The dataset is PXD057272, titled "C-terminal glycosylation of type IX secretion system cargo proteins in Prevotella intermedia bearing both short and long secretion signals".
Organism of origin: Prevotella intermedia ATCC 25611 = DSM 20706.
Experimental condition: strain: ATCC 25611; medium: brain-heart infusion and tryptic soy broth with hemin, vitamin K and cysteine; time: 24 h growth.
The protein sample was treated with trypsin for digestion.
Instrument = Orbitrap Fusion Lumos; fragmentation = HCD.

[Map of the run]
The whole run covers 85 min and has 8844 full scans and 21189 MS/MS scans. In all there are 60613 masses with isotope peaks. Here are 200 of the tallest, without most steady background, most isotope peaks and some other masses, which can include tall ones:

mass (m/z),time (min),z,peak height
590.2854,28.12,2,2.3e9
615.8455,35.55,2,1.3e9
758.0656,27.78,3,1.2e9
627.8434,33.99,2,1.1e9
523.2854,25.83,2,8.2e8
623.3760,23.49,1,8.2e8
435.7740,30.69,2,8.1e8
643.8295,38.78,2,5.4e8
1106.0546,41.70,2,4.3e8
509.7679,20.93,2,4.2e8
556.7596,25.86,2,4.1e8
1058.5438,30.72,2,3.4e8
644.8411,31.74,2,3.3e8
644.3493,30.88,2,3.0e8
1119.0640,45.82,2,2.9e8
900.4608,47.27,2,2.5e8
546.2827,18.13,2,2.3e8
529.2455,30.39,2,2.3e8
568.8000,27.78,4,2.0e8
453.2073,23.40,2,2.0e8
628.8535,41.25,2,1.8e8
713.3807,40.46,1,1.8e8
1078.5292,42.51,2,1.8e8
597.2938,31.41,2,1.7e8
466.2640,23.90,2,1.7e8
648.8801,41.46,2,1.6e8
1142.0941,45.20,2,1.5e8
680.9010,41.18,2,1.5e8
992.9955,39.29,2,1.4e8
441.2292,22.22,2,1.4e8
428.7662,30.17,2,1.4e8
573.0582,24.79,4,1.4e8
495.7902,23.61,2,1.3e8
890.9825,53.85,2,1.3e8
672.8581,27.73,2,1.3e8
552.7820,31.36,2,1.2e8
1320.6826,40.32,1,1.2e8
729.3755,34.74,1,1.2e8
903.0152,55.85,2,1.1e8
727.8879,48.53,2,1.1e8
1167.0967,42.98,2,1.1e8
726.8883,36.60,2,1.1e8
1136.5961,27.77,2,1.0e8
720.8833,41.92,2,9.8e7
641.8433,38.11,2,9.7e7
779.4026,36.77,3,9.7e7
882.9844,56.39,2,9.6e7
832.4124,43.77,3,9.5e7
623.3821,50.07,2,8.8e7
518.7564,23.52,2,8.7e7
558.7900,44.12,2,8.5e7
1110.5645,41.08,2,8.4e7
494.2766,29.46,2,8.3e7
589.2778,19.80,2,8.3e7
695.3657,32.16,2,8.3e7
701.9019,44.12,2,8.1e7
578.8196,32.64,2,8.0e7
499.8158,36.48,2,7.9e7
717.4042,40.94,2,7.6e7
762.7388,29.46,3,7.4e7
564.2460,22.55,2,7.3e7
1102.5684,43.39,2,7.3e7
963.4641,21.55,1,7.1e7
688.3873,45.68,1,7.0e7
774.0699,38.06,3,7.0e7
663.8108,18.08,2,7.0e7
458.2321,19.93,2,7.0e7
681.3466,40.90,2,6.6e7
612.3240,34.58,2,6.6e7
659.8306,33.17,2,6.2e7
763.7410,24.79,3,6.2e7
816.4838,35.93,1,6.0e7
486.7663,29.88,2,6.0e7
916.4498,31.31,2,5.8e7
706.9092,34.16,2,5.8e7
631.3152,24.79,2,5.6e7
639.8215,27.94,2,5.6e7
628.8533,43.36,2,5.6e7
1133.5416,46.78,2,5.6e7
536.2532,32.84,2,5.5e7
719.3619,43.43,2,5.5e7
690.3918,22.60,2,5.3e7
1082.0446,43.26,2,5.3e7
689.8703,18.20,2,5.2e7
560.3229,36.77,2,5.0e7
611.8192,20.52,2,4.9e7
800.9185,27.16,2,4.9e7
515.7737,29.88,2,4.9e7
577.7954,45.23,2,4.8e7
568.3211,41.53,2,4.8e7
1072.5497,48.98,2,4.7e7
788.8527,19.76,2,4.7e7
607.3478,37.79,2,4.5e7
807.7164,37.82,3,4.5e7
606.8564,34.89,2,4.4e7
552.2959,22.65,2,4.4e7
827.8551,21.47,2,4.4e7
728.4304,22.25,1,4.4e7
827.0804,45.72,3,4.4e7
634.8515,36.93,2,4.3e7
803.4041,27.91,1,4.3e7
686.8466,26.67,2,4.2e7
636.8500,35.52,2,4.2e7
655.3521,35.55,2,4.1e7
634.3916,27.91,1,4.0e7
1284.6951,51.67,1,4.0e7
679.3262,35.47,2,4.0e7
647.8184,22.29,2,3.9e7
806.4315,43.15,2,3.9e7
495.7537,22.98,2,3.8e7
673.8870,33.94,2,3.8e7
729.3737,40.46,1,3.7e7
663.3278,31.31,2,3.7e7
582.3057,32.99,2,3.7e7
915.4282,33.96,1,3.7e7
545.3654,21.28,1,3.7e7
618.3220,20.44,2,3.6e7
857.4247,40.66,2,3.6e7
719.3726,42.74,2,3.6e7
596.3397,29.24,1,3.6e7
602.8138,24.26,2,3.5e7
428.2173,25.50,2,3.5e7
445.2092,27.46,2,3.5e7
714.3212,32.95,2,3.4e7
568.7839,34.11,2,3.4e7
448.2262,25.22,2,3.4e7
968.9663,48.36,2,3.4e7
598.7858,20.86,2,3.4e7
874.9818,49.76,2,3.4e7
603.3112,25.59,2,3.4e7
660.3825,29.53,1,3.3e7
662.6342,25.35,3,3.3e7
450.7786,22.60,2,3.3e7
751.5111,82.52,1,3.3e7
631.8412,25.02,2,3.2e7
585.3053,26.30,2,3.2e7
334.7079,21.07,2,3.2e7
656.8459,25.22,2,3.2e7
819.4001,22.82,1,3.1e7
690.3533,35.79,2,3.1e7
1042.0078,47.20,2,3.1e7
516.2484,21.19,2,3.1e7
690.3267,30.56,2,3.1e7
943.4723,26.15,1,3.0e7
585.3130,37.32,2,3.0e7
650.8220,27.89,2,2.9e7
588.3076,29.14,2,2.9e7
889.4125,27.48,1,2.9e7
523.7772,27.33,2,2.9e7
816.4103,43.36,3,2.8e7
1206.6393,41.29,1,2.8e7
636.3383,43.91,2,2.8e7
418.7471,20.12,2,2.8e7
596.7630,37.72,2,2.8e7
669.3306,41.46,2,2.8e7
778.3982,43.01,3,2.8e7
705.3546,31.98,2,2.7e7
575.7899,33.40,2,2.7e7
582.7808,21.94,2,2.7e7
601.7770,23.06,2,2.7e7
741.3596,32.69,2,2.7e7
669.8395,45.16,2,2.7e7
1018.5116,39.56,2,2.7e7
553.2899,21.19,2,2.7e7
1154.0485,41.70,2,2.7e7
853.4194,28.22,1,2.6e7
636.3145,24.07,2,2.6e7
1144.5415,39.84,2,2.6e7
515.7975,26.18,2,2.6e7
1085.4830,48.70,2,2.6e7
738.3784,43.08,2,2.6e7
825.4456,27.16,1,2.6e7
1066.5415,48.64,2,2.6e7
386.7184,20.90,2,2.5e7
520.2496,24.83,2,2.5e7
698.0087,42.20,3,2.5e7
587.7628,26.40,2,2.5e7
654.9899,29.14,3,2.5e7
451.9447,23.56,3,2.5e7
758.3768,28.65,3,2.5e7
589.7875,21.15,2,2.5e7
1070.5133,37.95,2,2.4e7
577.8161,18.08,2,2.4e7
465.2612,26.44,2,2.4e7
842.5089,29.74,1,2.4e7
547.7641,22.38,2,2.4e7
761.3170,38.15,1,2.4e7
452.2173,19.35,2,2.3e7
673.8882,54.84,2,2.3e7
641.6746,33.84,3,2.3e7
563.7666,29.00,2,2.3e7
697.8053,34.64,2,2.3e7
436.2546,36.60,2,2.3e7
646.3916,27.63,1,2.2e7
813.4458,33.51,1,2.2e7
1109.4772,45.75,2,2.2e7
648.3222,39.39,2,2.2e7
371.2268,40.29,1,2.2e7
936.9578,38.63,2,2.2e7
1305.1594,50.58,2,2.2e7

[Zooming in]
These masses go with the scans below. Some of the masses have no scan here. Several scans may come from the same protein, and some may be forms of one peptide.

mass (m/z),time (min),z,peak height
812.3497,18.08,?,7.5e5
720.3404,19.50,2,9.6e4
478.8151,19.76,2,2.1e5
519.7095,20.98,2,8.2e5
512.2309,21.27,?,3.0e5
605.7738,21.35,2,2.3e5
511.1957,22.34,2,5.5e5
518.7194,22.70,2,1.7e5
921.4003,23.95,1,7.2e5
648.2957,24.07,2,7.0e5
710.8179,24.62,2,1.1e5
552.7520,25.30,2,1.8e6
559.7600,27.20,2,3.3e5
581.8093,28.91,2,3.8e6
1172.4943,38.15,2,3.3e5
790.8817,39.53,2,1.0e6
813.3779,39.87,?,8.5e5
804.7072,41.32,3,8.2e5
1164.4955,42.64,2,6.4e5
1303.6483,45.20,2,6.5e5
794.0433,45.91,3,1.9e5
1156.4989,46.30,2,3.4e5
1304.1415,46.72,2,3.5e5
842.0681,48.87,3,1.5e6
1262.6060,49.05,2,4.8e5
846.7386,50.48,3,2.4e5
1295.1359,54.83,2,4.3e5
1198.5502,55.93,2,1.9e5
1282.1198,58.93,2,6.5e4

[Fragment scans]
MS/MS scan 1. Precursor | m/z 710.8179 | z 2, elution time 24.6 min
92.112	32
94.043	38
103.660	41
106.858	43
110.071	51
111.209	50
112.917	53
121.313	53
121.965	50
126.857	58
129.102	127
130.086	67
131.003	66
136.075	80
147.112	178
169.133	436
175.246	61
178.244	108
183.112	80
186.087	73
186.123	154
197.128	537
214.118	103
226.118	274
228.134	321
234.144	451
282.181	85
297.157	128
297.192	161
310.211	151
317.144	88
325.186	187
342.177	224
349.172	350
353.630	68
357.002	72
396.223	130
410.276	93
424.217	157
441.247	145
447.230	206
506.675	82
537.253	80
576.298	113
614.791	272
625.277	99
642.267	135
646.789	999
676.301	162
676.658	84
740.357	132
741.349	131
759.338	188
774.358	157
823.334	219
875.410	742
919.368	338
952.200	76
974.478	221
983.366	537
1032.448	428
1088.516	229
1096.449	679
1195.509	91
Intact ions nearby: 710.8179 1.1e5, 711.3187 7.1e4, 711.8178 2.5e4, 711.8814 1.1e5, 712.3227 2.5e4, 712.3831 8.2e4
Putative peptide: GAPVIC(cam)M(ox)NDSGGAR
Probability correct: 0.99
From: Propionyl-CoA carboxylase beta chain (CTI16_04715, A0A0S3UHW1)
Fragment assignments:
186.09 GGA internal
226.12 b3
297.19 a4
310.21 PVI internal
325.19 b4
447.23 y5
614.79 y12-64^2+
646.79 y12^2+
676.30 y7
759.34 y8-64
823.33 y8
919.37 y9-64
983.37 y9
1032.45 y10-64
1096.45 y10
1195.51 y11

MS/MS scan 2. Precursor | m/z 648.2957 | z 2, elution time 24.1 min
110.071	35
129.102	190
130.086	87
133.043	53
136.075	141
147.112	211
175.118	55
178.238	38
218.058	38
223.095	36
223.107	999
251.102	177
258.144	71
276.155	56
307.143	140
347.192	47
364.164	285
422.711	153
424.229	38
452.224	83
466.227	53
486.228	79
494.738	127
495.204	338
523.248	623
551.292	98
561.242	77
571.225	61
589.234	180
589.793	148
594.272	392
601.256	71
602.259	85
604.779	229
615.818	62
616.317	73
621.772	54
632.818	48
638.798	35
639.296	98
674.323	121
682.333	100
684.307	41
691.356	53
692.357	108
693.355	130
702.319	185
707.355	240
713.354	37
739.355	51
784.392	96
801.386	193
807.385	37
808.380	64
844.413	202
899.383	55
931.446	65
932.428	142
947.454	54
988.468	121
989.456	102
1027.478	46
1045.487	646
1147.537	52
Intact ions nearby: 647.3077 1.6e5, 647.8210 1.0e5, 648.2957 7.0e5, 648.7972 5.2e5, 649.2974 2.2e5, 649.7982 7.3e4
Putative peptide: SYGGSHIVMGC(cam)K
Probability correct: 0.99
From: Propionyl-CoA carboxylase beta chain (CTI16_04715, A0A0S3UHW1)
Fragment assignments:
110.07 imm. H
129.10 y1-18
130.09 y1-17
133.04 imm. C(cam)
136.08 imm. Y
147.11 y1
218.06 GC(cam) internal
223.11 a2
251.10 b2
307.14 y2
364.16 y3
422.71 y7^2+
466.23 y8^2+
486.23 b10-18^2+
494.74 y9^2+
495.20 y4
523.25 y10^2+
561.24 a6
571.23 b6-18
589.23 b6
594.27 y5
604.78 y11^2+
639.30 p-18^2+
674.32 a7
684.31 b7-18
702.32 b7
707.36 y6
801.39 b8
844.41 y7
931.45 y8
932.43 b9
988.47 y9
989.46 b10
1027.48 y10-18
1045.49 y10

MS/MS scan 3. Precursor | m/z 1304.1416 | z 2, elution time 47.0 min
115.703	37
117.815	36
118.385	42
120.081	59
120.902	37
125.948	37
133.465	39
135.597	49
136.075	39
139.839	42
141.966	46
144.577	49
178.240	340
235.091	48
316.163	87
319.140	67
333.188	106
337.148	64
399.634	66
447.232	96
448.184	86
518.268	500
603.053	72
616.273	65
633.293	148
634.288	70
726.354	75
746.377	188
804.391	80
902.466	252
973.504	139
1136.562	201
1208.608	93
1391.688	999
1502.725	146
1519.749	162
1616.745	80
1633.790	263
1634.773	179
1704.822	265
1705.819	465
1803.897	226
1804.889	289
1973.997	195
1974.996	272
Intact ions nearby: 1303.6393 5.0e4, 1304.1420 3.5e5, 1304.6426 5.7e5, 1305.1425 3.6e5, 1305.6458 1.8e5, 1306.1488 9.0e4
Putative peptide: FNGQ(deam)SVGIVANQPSAYAGVLDANASR
Probability correct: 0.60
Other possibilities: FN(deam)GQSVGIVANQPSAYAGVLDANASR - 0.40
The doubt is over which residue is modified.
From: Propionyl-CoA carboxylase beta chain (CTI16_04715, A0A0S3UHW1)
Fragment assignments, assuming the first:
120.08 imm. F
136.08 imm. Y
316.16 y3-17
319.14 b3
333.19 y3
447.23 y4
448.18 b4
518.27 y5
616.27 b6-18
633.29 y6
634.29 b6
746.38 y7
804.39 b8
902.47 y9
973.50 y10
1136.56 y11
1391.69 y14
1502.73 y15-17
1519.75 y15
1633.79 y16
1634.77 b16
1704.82 y17
1705.82 b17
1803.90 y18
1804.89 y18 iso1
1974.00 y20
1975.00 b20

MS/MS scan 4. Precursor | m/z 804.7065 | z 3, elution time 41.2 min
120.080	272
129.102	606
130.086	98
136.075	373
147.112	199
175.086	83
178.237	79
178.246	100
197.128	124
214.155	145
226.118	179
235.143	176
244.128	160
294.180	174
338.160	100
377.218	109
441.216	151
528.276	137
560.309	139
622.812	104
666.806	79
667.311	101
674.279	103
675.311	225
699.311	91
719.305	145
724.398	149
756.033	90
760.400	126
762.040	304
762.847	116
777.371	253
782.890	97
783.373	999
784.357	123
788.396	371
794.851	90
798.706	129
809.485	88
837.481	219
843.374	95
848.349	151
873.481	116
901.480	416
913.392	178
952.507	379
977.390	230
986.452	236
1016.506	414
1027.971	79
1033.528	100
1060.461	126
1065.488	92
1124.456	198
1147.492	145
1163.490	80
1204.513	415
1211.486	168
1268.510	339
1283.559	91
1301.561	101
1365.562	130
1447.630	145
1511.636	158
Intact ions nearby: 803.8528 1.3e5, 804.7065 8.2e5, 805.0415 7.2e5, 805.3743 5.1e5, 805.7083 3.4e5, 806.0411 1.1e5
Putative peptide: ERIEM(ox)LIDKGSFEEYDM(ox)FK
Probability correct: 0.98
From: Propionyl-CoA carboxylase beta chain (CTI16_04715, A0A0S3UHW1)
Fragment assignments:
120.08 imm. F
129.10 y1-18
130.09 y1-17
136.08 imm. Y
147.11 y1
294.18 y2
338.16 b5^2+
377.22 y3-64
441.22 y3
528.28 b4
675.31 b5
719.31 y5
724.40 b6-64
760.40 a6
782.89 b13^2+
783.37 p-64^3+
788.40 b6
798.71 p-18^3+
837.48 b7-64
848.35 y6
873.48 a7
901.48 b7
913.39 y7-64
952.51 b8-64
977.39 y7
986.45 b16^2+
1016.51 b8
1060.46 y8-64
1124.46 y8
1147.49 y9-64
1204.51 y10-64
1211.49 y9
1268.51 y10
1447.63 y12-64
1511.64 y12

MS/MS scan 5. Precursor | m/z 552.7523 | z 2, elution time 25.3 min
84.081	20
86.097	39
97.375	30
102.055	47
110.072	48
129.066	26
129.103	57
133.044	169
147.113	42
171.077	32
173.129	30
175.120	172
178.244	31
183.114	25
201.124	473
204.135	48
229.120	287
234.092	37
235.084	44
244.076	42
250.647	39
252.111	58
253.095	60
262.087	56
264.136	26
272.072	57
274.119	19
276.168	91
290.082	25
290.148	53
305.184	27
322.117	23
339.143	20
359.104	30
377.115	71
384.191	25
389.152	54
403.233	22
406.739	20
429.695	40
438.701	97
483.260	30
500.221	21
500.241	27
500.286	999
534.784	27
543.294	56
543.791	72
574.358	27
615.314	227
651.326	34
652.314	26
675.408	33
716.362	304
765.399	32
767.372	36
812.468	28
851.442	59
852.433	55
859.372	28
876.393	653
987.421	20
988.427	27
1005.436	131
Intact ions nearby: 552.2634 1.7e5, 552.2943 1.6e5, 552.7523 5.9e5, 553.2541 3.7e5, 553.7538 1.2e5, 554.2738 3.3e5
Putative peptide: VEC(cam)TDPIDR
Probability correct: 0.99
From: Propionyl-CoA carboxylase beta chain (CTI16_04715, A0A0S3UHW1)
Fragment assignments:
86.10 imm. L/I
102.06 imm. E
133.04 imm. C(cam)
175.12 y1
201.12 a2
229.12 b2
234.09 C(cam)T-28 internal
244.08 C(cam)T-18 internal
250.65 y4^2+
262.09 C(cam)T internal
272.07 EC(cam)-18 internal
290.08 EC(cam) internal
290.15 y2
359.10 C(cam)TD-18 internal
377.12 C(cam)TD internal
389.15 b3
403.23 y3
429.70 y7-18^2+
438.70 y7^2+
483.26 y4-17
500.29 y4
615.31 y5
716.36 y6
859.37 y7-17
876.39 y7
987.42 y8-18
1005.44 y8

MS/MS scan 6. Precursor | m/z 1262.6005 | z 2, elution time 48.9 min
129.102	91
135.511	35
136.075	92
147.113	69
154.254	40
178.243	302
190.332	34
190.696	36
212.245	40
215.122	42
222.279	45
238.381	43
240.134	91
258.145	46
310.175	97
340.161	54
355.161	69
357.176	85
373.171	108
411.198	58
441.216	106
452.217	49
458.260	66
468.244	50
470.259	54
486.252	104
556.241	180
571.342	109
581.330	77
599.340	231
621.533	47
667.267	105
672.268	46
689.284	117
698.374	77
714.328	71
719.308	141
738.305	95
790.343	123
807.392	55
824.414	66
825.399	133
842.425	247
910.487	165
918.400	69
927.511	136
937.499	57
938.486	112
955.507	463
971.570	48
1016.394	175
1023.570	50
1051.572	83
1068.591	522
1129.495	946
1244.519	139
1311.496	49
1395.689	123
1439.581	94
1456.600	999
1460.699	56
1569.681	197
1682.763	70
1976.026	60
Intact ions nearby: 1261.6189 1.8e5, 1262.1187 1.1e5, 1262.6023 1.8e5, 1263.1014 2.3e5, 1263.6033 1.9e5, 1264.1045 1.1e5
Putative peptide: KEDLLNEIIPDDPNQAYDMYK
Probability correct: 0.99
From: Propionyl-CoA carboxylase beta chain (CTI16_04715, A0A0S3UHW1)
Fragment assignments:
129.10 y1-18
136.08 imm. Y
147.11 y1
240.13 b2-18
258.15 b2
310.18 y2
340.16 PNQ internal
355.16 b3-18
357.18 LNE internal
373.17 b3
411.20 PNQA internal
441.22 y3
458.26 a4
468.24 b4-18
470.26 LLNE internal
486.25 b4
556.24 y4
571.34 a5
581.33 b5-18
599.34 b5
667.27 PDDPNQ internal
689.28 PNQAYD internal
719.31 y5
790.34 y6
824.41 b7-18
825.40 b7-17
842.43 b7
918.40 y7
927.51 a8
937.50 b8-18
938.49 b8-17
955.51 b8
1051.57 b9-17
1068.59 b9
1129.50 y9
1244.52 y10
1395.69 b12
1439.58 y12-17
1456.60 y12
1569.68 y13
1682.76 y14

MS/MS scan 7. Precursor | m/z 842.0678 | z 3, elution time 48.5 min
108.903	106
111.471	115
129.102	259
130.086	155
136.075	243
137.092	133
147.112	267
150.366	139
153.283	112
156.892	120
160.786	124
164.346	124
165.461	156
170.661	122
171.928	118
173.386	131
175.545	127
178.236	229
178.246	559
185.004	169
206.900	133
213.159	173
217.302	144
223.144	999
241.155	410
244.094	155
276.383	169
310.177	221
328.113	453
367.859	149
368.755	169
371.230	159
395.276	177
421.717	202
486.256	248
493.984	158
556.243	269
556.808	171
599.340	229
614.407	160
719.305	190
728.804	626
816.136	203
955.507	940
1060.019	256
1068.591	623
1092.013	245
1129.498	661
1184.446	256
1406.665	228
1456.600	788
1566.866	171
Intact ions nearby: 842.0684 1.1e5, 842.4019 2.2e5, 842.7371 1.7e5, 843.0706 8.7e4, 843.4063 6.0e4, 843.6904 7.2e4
The same neutral mass as scan 6, in a different charge state and at about the same time. The peaks in common include scan 6's b8, b9, y1, y2, y4, y5, y9 and y12.
Putative peptide: KEDLLNEIIPDDPNQAYDMYK
Probability correct: 0.99
From: Propionyl-CoA carboxylase beta chain (CTI16_04715, A0A0S3UHW1)
Fragment assignments:
129.10 y1-18
130.09 y1-17
136.08 imm. Y
147.11 y1
244.09 NE internal
310.18 y2
328.11 PDD internal
421.72 b7^2+
486.26 b4
556.24 y4
599.34 b5
719.31 y5
728.80 y12^2+
955.51 b8
1068.59 b9
1129.50 y9
1456.60 y12

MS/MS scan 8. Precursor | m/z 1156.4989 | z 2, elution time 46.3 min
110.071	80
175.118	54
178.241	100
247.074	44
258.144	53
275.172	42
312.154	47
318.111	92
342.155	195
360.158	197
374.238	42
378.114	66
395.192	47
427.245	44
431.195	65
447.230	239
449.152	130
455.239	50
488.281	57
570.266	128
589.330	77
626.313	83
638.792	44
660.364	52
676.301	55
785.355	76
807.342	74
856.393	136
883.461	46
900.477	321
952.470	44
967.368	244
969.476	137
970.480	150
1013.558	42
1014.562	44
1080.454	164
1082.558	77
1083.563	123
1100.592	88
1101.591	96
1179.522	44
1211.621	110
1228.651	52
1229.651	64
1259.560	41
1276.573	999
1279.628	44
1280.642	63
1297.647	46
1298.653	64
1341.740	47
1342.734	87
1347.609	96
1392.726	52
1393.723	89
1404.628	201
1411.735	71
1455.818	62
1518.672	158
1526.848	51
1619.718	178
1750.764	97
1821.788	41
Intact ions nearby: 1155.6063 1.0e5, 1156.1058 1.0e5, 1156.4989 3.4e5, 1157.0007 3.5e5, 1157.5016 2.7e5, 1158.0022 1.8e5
Putative peptide: IMDMAMTNGAPVIC(cam)MNDSGGAR
Probability correct: 0.99
From: Propionyl-CoA carboxylase beta chain (CTI16_04715, A0A0S3UHW1)
Fragment assignments:
175.12 y1
247.07 MD internal
318.11 DMA internal
360.16 b3
378.11 MDM internal
447.23 y5
449.15 MDMA internal
638.79 y12^2+
676.30 y7
807.34 y8
967.37 y9
1080.45 y10
1179.52 y11
1259.56 y12-17
1276.57 y12
1347.61 y13
1404.63 y14
1518.67 y15
1619.72 y16
1821.79 y18

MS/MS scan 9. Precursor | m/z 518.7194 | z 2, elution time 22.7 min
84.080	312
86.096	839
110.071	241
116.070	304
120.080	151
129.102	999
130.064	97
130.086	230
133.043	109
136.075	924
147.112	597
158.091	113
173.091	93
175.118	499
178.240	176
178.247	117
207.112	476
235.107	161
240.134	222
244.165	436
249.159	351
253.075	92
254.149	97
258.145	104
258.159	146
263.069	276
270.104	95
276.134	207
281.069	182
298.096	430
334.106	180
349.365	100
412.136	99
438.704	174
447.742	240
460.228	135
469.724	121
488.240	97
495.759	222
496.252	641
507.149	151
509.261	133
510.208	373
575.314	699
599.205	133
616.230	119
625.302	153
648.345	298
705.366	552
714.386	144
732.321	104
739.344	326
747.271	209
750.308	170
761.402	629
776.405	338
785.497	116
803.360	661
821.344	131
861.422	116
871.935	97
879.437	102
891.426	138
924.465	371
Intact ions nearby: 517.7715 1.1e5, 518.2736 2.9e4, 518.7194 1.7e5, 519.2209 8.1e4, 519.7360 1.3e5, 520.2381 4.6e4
Putative peptide: C(cam)HNFGME(me)K
Probability correct: 0.85
Other possibilities: another sequence or form - 0.15
From: Propionyl-CoA carboxylase beta chain (CTI16_04715, A0A0S3UHW1)
Fragment assignments:
84.08 imm. K-17
110.07 imm. H
120.08 imm. F
129.10 y1-18
130.09 y1-17
133.04 a1
147.11 y1
270.10 a2
298.10 b2
412.14 b3
438.70 y7^2+
460.23 y4-18
510.21 p-17^2+
599.21 b5-17
616.23 b5
625.30 y5
739.34 y6
747.27 b6

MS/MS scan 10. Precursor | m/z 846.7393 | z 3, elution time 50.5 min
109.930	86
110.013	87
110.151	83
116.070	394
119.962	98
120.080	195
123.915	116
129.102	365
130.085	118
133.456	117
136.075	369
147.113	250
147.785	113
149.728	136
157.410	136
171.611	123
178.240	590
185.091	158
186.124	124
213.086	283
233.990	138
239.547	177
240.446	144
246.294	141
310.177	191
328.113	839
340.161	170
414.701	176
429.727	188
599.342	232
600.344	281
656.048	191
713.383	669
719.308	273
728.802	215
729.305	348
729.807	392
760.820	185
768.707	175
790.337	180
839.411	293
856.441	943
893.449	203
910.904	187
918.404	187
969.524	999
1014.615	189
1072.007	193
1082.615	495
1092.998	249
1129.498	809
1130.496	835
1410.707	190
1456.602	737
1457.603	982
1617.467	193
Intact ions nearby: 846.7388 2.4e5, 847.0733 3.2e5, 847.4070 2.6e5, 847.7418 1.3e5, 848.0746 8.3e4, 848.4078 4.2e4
Relative to scan 6, the neutral mass is about 14.01 Da heavier. Recurring here: that scan's b5, y1, y2, y5, y6, y7, y9 and y12. Moved by the same mass: scan 6's b7 to 856.44, b8 to 969.52, b9 to 1082.62.
Putative peptide: KEDLLNE(me)IIPDDPNQAYDMYK
Probability correct: 0.90
From: Propionyl-CoA carboxylase beta chain (CTI16_04715, A0A0S3UHW1)
Fragment assignments:
129.10 y1-18
130.09 y1-17
136.08 imm. Y
147.11 y1
185.09 PD-28 internal
213.09 PD internal
310.18 y2
328.11 PDD internal
340.16 PNQ internal
599.34 b5
713.38 b6
719.31 y5
728.80 y12^2+
729.31 y12^2+ iso1
729.81 y12^2+ iso2
790.34 y6
839.41 b7-17
856.44 b7
918.40 y7
969.52 b8
1082.62 b9
1129.50 y9
1130.50 y9 iso1
1456.60 y12
1457.60 y12 iso1

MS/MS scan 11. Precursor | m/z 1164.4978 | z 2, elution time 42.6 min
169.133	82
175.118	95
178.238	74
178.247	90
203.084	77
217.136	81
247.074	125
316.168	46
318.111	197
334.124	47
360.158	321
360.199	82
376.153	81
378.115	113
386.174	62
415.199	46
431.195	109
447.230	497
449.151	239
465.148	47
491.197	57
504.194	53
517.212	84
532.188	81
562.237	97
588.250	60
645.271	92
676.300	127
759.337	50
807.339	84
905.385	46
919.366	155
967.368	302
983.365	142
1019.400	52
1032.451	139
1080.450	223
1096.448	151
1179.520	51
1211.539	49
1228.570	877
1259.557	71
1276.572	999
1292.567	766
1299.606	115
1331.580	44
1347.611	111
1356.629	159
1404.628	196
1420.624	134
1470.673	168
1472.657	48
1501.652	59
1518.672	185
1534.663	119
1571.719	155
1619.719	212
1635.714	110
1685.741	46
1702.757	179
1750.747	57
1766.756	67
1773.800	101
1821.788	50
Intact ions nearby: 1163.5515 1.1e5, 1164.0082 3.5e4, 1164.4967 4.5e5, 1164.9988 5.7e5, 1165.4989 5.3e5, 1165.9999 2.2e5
Compared with scan 8, the neutral mass is about 16.00 Da heavier. The peaks in common include that scan's y9, y10, y11, y12, y13, y14, y15 and y16.
Putative peptide: IMDMAM(ox)TNGAPVIC(cam)MNDSGGAR
Probability correct: 0.98
From: Propionyl-CoA carboxylase beta chain (CTI16_04715, A0A0S3UHW1)
Fragment assignments:
175.12 y1
203.08 MA internal
217.14 a2
247.07 MD internal
318.11 DMA internal
360.16 b3
360.20 y4
378.12 MDM internal
447.23 y5
449.15 MDMA internal
465.15 DMAM(ox) internal
491.20 b4
562.24 b5
645.27 b6-64
676.30 y7
807.34 y8
967.37 y9
1080.45 y10
1179.52 y11
1259.56 y12-17
1276.57 y12
1347.61 y13
1404.63 y14
1501.65 y15-17
1518.67 y15
1619.72 y16
1702.76 y17-64
1773.80 y18-64

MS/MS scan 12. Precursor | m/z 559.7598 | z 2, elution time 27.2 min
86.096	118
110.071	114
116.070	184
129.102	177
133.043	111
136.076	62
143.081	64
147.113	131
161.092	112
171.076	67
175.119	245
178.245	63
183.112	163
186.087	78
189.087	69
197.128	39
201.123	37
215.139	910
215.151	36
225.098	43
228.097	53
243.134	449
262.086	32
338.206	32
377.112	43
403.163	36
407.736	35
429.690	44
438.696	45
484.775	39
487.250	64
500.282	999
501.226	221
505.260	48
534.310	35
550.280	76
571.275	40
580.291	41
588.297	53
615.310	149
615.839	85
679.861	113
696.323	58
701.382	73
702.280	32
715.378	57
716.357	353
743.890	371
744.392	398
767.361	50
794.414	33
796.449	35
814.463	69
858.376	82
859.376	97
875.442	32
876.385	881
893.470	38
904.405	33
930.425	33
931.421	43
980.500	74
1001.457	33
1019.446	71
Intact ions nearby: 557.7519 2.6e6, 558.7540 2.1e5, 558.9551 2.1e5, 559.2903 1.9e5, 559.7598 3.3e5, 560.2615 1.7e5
Relative to scan 5, this peptide measures about 14.02 Da heavier. The peaks in common include scan 5's y1, y4, y5, y6, y7 and y7^2+. Shifted by that mass: that scan's b2 to 243.13, b3 to 403.16, y8 to 1019.45.
Putative peptide: VE(me)C(cam)TDPIDR
Probability correct: 0.90
From: Propionyl-CoA carboxylase beta chain (CTI16_04715, A0A0S3UHW1)
Fragment assignments:
86.10 imm. L/I
133.04 imm. C(cam)
175.12 y1
215.14 a2
243.13 b2
262.09 C(cam)T internal
377.11 C(cam)TD internal
403.16 b3
429.69 y7-18^2+
438.70 y7^2+
500.28 y4
501.23 y8-18^2+
615.31 y5
716.36 y6
858.38 y7-18
876.39 y7
1019.45 y8

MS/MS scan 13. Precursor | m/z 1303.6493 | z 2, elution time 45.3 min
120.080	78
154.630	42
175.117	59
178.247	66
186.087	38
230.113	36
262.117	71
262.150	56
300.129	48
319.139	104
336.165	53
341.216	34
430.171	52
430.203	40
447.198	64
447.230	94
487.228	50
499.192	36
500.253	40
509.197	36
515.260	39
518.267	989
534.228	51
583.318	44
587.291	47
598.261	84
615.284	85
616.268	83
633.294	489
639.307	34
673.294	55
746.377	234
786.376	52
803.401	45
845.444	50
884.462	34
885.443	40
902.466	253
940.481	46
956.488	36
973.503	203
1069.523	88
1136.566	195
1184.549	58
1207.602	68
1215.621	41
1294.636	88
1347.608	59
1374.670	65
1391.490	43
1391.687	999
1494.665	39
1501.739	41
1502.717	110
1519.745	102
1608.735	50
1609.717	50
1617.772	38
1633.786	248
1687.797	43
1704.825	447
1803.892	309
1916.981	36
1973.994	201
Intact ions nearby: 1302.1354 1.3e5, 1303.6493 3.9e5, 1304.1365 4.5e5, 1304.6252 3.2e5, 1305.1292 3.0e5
Putative peptide: FNGQSVGIVANQPSAYAGVLDANASR
Probability correct: 0.99
From: Propionyl-CoA carboxylase beta chain (CTI16_04715, A0A0S3UHW1)
Fragment assignments:
120.08 imm. F
175.12 y1
186.09 GQ internal
262.12 b2
262.15 y2
300.13 NGQ internal
319.14 b3
341.22 GIVA internal
430.17 b4-17
430.20 y4-17
447.20 b4
447.23 y4
500.25 y5-18
518.27 y5
534.23 b5
615.28 b6-18
616.27 b6-17
633.29 b6
639.31 y13-17^2+
673.29 b7-17
746.38 y7
786.38 b8-17
803.40 b8
845.44 y8
884.46 b9-18
885.44 b9-17
902.47 b9
956.49 b10-17
973.50 b10
1136.57 y11
1207.60 y12
1294.64 y13
1374.67 y14-17
1391.69 y14
1501.74 y15-18
1502.72 y15-17
1519.75 y15
1633.79 b16
1687.80 b17-17
1704.83 b17
1803.89 y18
1916.98 y19
1973.99 b20

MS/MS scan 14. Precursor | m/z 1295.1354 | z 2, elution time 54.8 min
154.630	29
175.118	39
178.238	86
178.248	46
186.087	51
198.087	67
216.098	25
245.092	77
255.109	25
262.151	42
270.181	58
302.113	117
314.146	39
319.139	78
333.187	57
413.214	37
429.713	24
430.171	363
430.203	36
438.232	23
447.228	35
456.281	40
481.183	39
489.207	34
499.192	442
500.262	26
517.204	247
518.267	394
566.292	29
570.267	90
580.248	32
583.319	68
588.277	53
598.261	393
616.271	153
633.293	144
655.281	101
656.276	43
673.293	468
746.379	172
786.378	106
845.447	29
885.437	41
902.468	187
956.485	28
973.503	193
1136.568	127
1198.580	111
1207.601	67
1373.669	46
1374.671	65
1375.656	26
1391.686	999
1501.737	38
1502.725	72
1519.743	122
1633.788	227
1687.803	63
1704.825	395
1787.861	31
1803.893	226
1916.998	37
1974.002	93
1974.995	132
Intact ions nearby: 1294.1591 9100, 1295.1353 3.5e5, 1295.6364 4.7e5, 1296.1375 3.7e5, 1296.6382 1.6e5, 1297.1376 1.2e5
Against scan 13, the neutral mass is about 17.03 Da lighter. Recurring here: scan 13's y5, y7, y8, y11, y12, y14, y15 and y18. Moved by the same mass: that scan's b2 to 245.09, b3 to 302.11, b4 to 430.17, b5 to 517.20, b6 to 616.27.
Putative peptide: FN(-nh3)GQSVGIVANQPSAYAGVLDANASR
Probability correct: 0.50
Other possibilities: FNGQ(-nh3)SVGIVANQPSAYAGVLDANASR - 0.25; another sequence or form - 0.25
The doubt is over which residue is modified.
From: Propionyl-CoA carboxylase beta chain (CTI16_04715, A0A0S3UHW1), if the peptide is right
Fragment assignments, assuming the first:
175.12 y1
186.09 GQ internal
198.09 QS-18 internal
216.10 QS internal
245.09 b2
262.15 y2
270.18 VGI internal
302.11 b3
314.15 ANQ internal
333.19 y3
413.21 VANQ internal
430.17 b4
430.20 y4-17
447.23 y4
489.21 a5
499.19 b5-18
517.20 b5
518.27 y5
588.28 a6
598.26 b6-18
616.27 b6
633.29 y6
655.28 b7-18
673.29 b7
746.38 y7
786.38 b8
845.45 y8
885.44 b9
902.47 y9
956.49 b10
973.50 y10
1136.57 y11
1198.58 b12
1207.60 y12
1373.67 y14-18
1374.67 y14-17
1391.69 y14
1501.74 y15-18
1502.73 y15-17
1519.74 y15
1633.79 y16
1687.80 b17
1704.83 y17
1803.89 y18
1974.00 y20
1975.00 y20 iso1

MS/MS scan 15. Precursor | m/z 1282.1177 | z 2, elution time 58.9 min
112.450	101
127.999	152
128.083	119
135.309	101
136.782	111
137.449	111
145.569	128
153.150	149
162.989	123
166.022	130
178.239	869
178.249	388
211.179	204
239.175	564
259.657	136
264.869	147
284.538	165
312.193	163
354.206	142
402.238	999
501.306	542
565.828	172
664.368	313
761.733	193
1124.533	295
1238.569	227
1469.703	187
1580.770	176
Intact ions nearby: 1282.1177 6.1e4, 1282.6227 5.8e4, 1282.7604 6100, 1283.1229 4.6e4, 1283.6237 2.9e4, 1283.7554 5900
Putative peptide: (+26)-LVYVYAQDFTVNGGSLSETM(ox)AQK
Probability correct: 0.40
Other possibilities: another sequence or form - 0.60
From: Propionyl-CoA carboxylase beta chain (CTI16_04715, A0A0S3UHW1), if the peptide is right
Fragment assignments:
211.18 a2
239.18 b2
402.24 b3
501.31 b4
664.37 b5
1124.53 y11
1238.57 y12

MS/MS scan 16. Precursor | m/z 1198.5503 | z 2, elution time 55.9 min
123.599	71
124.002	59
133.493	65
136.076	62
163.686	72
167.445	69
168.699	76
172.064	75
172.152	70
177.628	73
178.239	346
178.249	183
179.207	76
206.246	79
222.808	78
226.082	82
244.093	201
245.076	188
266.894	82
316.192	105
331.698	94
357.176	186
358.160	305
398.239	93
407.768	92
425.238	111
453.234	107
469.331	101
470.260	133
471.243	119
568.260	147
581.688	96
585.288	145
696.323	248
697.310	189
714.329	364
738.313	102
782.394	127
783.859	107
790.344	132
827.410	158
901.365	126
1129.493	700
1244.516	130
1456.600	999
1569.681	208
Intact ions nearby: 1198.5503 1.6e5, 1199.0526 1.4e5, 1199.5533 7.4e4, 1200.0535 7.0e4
Against scan 7, the neutral mass is about 128.10 Da lighter. Recurring here: scan 7's y9 and y12. Shifted by that mass: scan 7's b4 to 358.16 (b3 here), b5 to 471.24 (b4 here), b8 to 827.41 (b7 here).
Putative peptide: EDLLNEIIPDDPNQAYDMYK
Probability correct: 0.99
From: Propionyl-CoA carboxylase beta chain (CTI16_04715, A0A0S3UHW1)
Fragment assignments:
136.08 imm. Y
226.08 NE-18 internal
244.09 NE internal
245.08 b2
357.18 LNE internal
358.16 b3
453.23 b4-18
470.26 LLNE internal
471.24 b4
568.26 b5-17
585.29 b5
696.32 b6-18
697.31 b6-17
714.33 b6
790.34 y6
827.41 b7
901.37 y7-17
1129.49 y9
1244.52 y10
1456.60 y12
1569.68 y13

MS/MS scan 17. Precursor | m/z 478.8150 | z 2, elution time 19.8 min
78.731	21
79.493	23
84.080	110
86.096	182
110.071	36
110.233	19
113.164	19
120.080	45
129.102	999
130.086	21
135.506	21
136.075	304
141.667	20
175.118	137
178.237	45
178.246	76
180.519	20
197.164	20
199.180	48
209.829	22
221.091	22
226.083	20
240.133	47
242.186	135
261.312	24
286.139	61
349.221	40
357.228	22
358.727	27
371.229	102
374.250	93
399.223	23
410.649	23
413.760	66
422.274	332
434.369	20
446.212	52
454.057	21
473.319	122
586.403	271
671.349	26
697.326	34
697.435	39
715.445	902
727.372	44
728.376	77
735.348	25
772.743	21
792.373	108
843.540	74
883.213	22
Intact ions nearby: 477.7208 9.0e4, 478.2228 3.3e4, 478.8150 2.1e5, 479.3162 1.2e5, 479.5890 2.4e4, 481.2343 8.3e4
Putative peptide: IKELVAKR
Probability correct: 0.99
From: Propionyl-CoA carboxylase beta chain (CTI16_04715, A0A0S3UHW1)
Fragment assignments:
84.08 imm. K-17
86.10 imm. L/I
175.12 y1
242.19 b2
349.22 y6-18^2+
357.23 y3-17
371.23 b3
374.25 y3
413.76 y7-17^2+
422.27 y7^2+
473.32 y4
586.40 y5
697.44 y6-18
715.45 y6
843.54 y7

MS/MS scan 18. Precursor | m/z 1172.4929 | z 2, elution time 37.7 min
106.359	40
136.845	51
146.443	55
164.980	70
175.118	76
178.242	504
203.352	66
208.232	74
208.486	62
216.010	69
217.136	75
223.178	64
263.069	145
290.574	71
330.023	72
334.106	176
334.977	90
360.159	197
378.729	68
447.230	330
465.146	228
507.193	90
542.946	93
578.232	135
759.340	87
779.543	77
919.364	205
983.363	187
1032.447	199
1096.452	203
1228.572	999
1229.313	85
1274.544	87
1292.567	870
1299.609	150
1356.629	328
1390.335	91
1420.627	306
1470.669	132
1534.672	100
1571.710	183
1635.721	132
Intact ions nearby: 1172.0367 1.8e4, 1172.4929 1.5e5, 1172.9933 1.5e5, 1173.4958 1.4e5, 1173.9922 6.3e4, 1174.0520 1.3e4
Compared with scan 11, this peptide measures about 15.99 Da heavier. Recurring here: that scan's b3, y1 and y5. Moved by the same mass: scan 11's b4 to 507.19, b5 to 578.23, y9 to 983.36, y10 to 1096.45, y12 to 1292.57.
Putative peptide: IMDM(ox)AMTNGAPVIC(cam)M(ox)NDSGGAR
Probability correct: 0.95
From: Propionyl-CoA carboxylase beta chain (CTI16_04715, A0A0S3UHW1)
Fragment assignments:
175.12 y1
217.14 a2
334.11 DM(ox)A internal
360.16 b3
447.23 y5
465.15 MDM(ox)A internal
507.19 b4
578.23 b5
759.34 y8-64
919.36 y9-64
983.36 y9
1032.45 y10-64
1096.45 y10
1228.57 y12-64
1292.57 y12
1299.61 y13-64
1356.63 y14-64
1420.63 y14
1470.67 y15-64
1534.67 y15
1635.72 y16

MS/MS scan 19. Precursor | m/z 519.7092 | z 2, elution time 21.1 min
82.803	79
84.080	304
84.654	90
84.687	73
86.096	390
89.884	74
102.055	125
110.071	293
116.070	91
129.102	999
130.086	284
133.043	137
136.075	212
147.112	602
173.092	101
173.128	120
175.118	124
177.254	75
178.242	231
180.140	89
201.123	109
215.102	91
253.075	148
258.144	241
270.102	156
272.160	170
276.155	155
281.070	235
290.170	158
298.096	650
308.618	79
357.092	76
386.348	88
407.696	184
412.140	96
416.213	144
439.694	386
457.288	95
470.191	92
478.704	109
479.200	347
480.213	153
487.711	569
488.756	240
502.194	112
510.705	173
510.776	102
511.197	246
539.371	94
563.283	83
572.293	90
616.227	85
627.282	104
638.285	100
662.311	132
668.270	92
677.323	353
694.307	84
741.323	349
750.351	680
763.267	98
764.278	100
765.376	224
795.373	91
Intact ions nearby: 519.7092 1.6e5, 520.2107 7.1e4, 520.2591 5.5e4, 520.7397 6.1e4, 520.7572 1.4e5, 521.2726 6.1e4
Relative to scan 9, the neutral mass is about 1.98 Da heavier. Recurring here: scan 9's b2, b3, b5 and y1. Moved by the same mass, divided by the ion's charge: scan 9's y5 to 627.28, y6 to 741.32, y7^2+ to 439.69.
Putative peptide: C(cam)HNFGM(ox)EK
Probability correct: 0.99
From: Propionyl-CoA carboxylase beta chain (CTI16_04715, A0A0S3UHW1)
Fragment assignments:
84.08 imm. K-17
102.06 imm. E
110.07 imm. H
129.10 y1-18
130.09 y1-17
133.04 a1
147.11 y1
258.14 y2-18
270.10 a2
276.16 y2
298.10 b2
308.62 b5^2+
407.70 y7-64^2+
412.14 b3
416.21 y4-64
439.69 y7^2+
480.21 y4
487.71 p-64^2+
510.71 p-18^2+
511.20 p-17^2+
563.28 y5-64
616.23 b5
627.28 y5
677.32 y6-64
741.32 y6
763.27 b6

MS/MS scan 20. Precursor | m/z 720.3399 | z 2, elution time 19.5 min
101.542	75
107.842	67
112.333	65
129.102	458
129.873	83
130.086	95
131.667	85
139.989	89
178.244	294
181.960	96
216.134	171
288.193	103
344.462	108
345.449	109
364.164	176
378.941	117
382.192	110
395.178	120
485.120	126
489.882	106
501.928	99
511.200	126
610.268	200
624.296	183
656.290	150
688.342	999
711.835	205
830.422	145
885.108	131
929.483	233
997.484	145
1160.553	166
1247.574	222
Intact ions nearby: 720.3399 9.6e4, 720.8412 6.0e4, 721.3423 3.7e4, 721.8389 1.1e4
Putative peptide: KSYGGSHIVM(ox)GC(cam)K
Probability correct: 0.90
From: Propionyl-CoA carboxylase beta chain (CTI16_04715, A0A0S3UHW1)
Fragment assignments:
129.10 y1-18
130.09 y1-17
216.13 b2
364.16 y3
511.20 y4
610.27 y5
624.30 y12-64^2+
656.29 y12^2+
688.34 p-64^2+
711.84 p-17^2+
830.42 b8
929.48 b9
997.48 y10-64
1160.55 y11-64
1247.57 y12-64

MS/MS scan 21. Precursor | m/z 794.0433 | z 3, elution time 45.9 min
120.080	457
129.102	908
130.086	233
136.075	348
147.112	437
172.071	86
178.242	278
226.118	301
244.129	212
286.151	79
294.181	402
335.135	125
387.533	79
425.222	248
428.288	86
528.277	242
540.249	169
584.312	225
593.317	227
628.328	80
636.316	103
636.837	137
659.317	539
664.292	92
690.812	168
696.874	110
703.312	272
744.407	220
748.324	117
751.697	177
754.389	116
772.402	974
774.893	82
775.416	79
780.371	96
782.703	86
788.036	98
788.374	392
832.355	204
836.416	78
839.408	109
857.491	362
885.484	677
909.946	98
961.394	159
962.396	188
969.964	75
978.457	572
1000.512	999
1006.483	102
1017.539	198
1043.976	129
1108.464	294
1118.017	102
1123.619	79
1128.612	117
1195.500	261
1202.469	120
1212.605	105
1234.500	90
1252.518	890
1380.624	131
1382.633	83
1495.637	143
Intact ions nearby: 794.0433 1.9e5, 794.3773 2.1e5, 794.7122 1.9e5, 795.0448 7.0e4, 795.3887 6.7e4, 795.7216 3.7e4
Against scan 4, the neutral mass is about 31.99 Da lighter. Recurring here: that scan's b4, y1 and y2.
Putative peptide: ERIEMLIDKGSFEEYDMFK
Probability correct: 0.99
From: Propionyl-CoA carboxylase beta chain (CTI16_04715, A0A0S3UHW1)
Fragment assignments:
120.08 imm. F
129.10 y1-18
130.09 y1-17
136.08 imm. Y
147.11 y1
244.13 DK internal
286.15 b2
294.18 y2
425.22 y3
528.28 b4
540.25 y4
584.31 b10-18^2+
593.32 b10^2+
628.33 b11-17^2+
636.84 b11^2+
659.32 b5
690.81 y11^2+
703.31 y5
744.41 a6
748.32 y12^2+
754.39 b6-18
772.40 b6
774.89 b13^2+
788.04 p-18^3+
788.37 p-17^3+
832.36 y6
839.41 b14^2+
857.49 a7
885.48 b7
961.39 y7
962.40 y7 iso1
978.46 b16^2+
1000.51 b8
1043.98 b17^2+
1108.46 y8
1128.61 b9
1195.50 y9
1234.50 y10-18
1252.52 y10
1380.62 y11
1495.64 y12

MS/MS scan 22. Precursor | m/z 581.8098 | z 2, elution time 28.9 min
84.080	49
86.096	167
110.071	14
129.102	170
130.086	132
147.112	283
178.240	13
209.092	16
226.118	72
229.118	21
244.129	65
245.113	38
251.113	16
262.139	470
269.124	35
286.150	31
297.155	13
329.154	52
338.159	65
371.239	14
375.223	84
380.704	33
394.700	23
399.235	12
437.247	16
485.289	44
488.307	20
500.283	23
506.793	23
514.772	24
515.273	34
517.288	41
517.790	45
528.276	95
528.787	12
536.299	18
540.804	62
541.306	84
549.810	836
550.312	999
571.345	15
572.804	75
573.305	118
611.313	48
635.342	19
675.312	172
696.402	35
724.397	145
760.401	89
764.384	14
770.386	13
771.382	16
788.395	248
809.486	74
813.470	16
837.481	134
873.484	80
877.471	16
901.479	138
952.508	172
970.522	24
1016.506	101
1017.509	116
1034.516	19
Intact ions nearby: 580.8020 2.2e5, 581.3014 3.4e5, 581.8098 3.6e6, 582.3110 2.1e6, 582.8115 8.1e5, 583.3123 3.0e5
Compared with scan 4, the neutral mass is about 1249.49 Da lighter. The peaks in common include that scan's b4, b5, b5^2+, b6, b7, b8 and y1. Moved by the same mass: scan 4's y12 to 262.14 (y2 here).
Putative peptide: ERIEM(ox)LIDK
Probability correct: 0.99
From: Propionyl-CoA carboxylase beta chain (CTI16_04715, A0A0S3UHW1)
Fragment assignments:
84.08 imm. K-17
86.10 imm. L/I
129.10 y1-18
130.09 y1-17
147.11 y1
229.12 ID internal
244.13 y2-18
245.11 y2-17
262.14 y2
269.12 b2-17
286.15 b2
329.15 b5-18^2+
338.16 b5^2+
371.24 a3
375.22 y3
394.70 b6^2+
399.24 b3
485.29 y8-64^2+
488.31 y4
500.28 a4
517.29 y8^2+
517.79 y8^2+ iso1
528.28 b4
549.81 p-64^2+
550.31 p-64^2+ iso1
571.35 y5-64
572.80 p-18^2+
611.31 b5-64
635.34 y5
675.31 b5
724.40 b6-64
760.40 a6
764.38 y6
770.39 b6-18
788.40 b6
813.47 y7-64
837.48 b7-64
873.48 a7
877.47 y7
901.48 b7
952.51 b8-64
1016.51 b8
1017.51 b8 iso1

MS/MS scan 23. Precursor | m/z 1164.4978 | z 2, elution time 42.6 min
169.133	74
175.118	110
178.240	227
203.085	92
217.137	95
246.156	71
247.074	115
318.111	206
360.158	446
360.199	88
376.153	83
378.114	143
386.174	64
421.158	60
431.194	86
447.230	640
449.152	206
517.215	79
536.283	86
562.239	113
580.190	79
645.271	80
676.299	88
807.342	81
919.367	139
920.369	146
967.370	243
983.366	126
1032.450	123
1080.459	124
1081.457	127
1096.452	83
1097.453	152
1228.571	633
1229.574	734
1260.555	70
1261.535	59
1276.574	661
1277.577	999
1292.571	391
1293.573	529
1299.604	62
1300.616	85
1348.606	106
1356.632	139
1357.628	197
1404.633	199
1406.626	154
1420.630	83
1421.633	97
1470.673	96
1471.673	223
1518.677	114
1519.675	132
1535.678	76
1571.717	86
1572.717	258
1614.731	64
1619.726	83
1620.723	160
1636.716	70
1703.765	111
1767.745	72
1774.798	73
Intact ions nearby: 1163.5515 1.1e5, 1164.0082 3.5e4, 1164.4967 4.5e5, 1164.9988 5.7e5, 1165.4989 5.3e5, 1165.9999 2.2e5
Same precursor as scan 11 and at about the same time. The peaks in common include that scan's y7, y8, y9, y10, y12, y14, y15 and y16.
Putative peptide: IMDMAM(ox)TNGAPVIC(cam)MNDSGGAR
Probability correct: 0.98
From: Propionyl-CoA carboxylase beta chain (CTI16_04715, A0A0S3UHW1)
Fragment assignments:
175.12 y1
217.14 a2
246.16 y2
318.11 DMA internal
360.16 b3
360.20 y4
378.11 MDM internal
447.23 y5
449.15 MDMA internal
562.24 b5
645.27 b6-64
676.30 y7
807.34 y8
967.37 y9
1080.46 y10
1081.46 y10 iso1
1276.57 y12
1277.58 y12 iso1
1404.63 y14
1518.68 y15
1519.68 y15 iso1
1619.73 y16
1620.72 y16 iso1

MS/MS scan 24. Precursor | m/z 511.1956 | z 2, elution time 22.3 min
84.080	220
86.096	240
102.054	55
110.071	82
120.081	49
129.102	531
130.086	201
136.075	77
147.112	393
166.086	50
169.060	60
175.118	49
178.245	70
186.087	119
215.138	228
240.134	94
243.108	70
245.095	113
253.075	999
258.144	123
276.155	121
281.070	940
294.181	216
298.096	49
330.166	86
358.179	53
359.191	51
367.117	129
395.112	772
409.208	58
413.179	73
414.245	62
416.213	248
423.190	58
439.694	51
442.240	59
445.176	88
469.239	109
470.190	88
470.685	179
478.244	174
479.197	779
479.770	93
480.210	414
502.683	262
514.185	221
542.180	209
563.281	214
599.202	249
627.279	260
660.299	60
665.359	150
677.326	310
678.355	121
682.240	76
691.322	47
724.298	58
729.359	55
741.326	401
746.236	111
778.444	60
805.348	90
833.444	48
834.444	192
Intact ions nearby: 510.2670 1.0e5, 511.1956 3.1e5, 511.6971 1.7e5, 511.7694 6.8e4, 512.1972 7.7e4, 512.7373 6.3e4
Relative to scan 19, the neutral mass is about 17.03 Da lighter. The peaks in common include that scan's y1, y2, y4, y5, y6 and y7^2+. Moved by the same mass: scan 19's b2 to 281.07, b3 to 395.11, b5 to 599.20, b6 to 746.24.
Putative peptide: C(pyrocam)HNFGM(ox)EK
Probability correct: 0.90
From: Propionyl-CoA carboxylase beta chain (CTI16_04715, A0A0S3UHW1)
Fragment assignments:
84.08 imm. K-17
102.05 imm. E
110.07 imm. H
120.08 imm. F
129.10 y1-18
130.09 y1-17
147.11 y1
253.08 a2
258.14 y2-18
276.16 y2
281.07 b2
359.19 y3-64
367.12 a3
395.11 b3
416.21 y4-64
423.19 y3
439.69 y7^2+
479.20 p-64^2+
480.21 y4
502.68 p-17^2+
514.19 a4
542.18 b4
563.28 y5-64
599.20 b5
627.28 y5
677.33 y6-64
682.24 b6-64
724.30 y6-17
741.33 y6
746.24 b6

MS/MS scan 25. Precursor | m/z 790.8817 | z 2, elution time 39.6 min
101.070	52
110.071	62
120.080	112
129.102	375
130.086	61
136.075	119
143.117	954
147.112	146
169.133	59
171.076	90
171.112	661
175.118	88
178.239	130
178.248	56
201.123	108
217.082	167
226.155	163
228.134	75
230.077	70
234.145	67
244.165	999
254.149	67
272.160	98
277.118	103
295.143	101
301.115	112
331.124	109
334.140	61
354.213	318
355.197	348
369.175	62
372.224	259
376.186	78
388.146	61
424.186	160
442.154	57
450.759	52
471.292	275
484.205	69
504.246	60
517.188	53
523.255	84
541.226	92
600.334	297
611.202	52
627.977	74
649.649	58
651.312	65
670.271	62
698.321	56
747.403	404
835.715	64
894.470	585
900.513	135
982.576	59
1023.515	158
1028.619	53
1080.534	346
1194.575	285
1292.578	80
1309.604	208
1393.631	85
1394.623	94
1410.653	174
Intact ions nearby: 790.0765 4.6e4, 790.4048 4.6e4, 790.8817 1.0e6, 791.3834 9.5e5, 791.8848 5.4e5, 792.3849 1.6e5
Putative peptide: AVTDNGEFFEVQPK
Probability correct: 0.99
From: Propionyl-CoA carboxylase beta chain (CTI16_04715, A0A0S3UHW1)
Fragment assignments:
101.07 imm. Q
120.08 imm. F
129.10 y1-18
130.09 y1-17
143.12 a2
147.11 y1
171.11 b2
201.12 VT internal
217.08 TD internal
226.16 y2-18
228.13 VQ internal
230.08 DN internal
244.17 y2
254.15 b3-18
272.16 b3
277.12 EF internal
295.14 FF internal
301.12 NGE internal
331.12 TDN internal
334.14 GEF internal
354.21 y3-18
355.20 y3-17
369.18 b4-18
372.22 y3
376.19 FEV internal
388.15 TDNG internal
424.19 EFF internal
471.29 y4
484.21 b5-17
504.25 FEVQ internal
523.26 FFEV internal
541.23 b6-17
600.33 y5
670.27 b7-17
747.40 y6
894.47 y7
1023.52 y8
1080.53 y9
1194.58 y10
1292.58 y11-17
1309.60 y11
1393.63 y12-17
1394.62 y12-17 iso1
1410.65 y12

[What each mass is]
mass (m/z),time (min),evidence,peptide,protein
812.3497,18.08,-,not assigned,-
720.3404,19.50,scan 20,KSYGGSHIVM(ox)GC(cam)K,Propionyl-CoA carboxylase beta chain (A0A0S3UHW1)
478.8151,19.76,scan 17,IKELVAKR,Propionyl-CoA carboxylase beta chain (A0A0S3UHW1)
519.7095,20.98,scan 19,C(cam)HNFGM(ox)EK,Propionyl-CoA carboxylase beta chain (A0A0S3UHW1)
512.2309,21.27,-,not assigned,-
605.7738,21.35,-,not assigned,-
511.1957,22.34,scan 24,C(pyrocam)HNFGM(ox)EK,Propionyl-CoA carboxylase beta chain (A0A0S3UHW1)
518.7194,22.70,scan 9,C(cam)HNFGME(me)K,Propionyl-CoA carboxylase beta chain (A0A0S3UHW1)
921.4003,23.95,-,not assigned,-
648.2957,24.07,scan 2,SYGGSHIVMGC(cam)K,Propionyl-CoA carboxylase beta chain (A0A0S3UHW1)
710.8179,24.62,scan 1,GAPVIC(cam)M(ox)NDSGGAR,Propionyl-CoA carboxylase beta chain (A0A0S3UHW1)
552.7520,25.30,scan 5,VEC(cam)TDPIDR,Propionyl-CoA carboxylase beta chain (A0A0S3UHW1)
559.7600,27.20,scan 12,VE(me)C(cam)TDPIDR,Propionyl-CoA carboxylase beta chain (A0A0S3UHW1)
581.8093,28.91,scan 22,ERIEM(ox)LIDK,Propionyl-CoA carboxylase beta chain (A0A0S3UHW1)
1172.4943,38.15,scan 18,IMDM(ox)AMTNGAPVIC(cam)M(ox)NDSGGAR,Propionyl-CoA carboxylase beta chain (A0A0S3UHW1)
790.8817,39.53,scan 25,AVTDNGEFFEVQPK,Propionyl-CoA carboxylase beta chain (A0A0S3UHW1)
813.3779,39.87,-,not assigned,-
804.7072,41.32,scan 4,ERIEM(ox)LIDKGSFEEYDM(ox)FK,Propionyl-CoA carboxylase beta chain (A0A0S3UHW1)
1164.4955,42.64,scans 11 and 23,IMDMAM(ox)TNGAPVIC(cam)MNDSGGAR,Propionyl-CoA carboxylase beta chain (A0A0S3UHW1)
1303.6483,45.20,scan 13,FNGQSVGIVANQPSAYAGVLDANASR,Propionyl-CoA carboxylase beta chain (A0A0S3UHW1)
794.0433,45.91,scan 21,ERIEMLIDKGSFEEYDMFK,Propionyl-CoA carboxylase beta chain (A0A0S3UHW1)
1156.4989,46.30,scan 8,IMDMAMTNGAPVIC(cam)MNDSGGAR,Propionyl-CoA carboxylase beta chain (A0A0S3UHW1)
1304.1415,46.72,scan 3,FNGQ(deam)SVGIVANQPSAYAGVLDANASR (site uncertain),Propionyl-CoA carboxylase beta chain (A0A0S3UHW1)
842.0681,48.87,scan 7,KEDLLNEIIPDDPNQAYDMYK,Propionyl-CoA carboxylase beta chain (A0A0S3UHW1)
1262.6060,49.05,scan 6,KEDLLNEIIPDDPNQAYDMYK,Propionyl-CoA carboxylase beta chain (A0A0S3UHW1)
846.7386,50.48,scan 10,KEDLLNE(me)IIPDDPNQAYDMYK,Propionyl-CoA carboxylase beta chain (A0A0S3UHW1)
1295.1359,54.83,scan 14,FN(-nh3)GQSVGIVANQPSAYAGVLDANASR (uncertain),"Propionyl-CoA carboxylase beta chain (A0A0S3UHW1), if the peptide is right"
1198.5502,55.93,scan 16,EDLLNEIIPDDPNQAYDMYK,Propionyl-CoA carboxylase beta chain (A0A0S3UHW1)
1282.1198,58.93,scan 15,(+26)-LVYVYAQDFTVNGGSLSETM(ox)AQK (only a guess),"Propionyl-CoA carboxylase beta chain (A0A0S3UHW1), if the peptide is right"

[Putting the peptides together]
- Scans 1, 2, 3, 4, 5, 6, 7, 8, 9, 10, 11, 12, 13, 16, 17, 18, 19, 20, 21, 22, 23, 24 and 25: 13 peptides of Propionyl-CoA carboxylase beta chain (CTI16_04715, A0A0S3UHW1). These scans cover residues 8-15, 40-58, 62-69, 114-135, 259-288, 292-305, 317-342 and 403-415 of its 521 residues. Scans 14 and 15 may belong here too.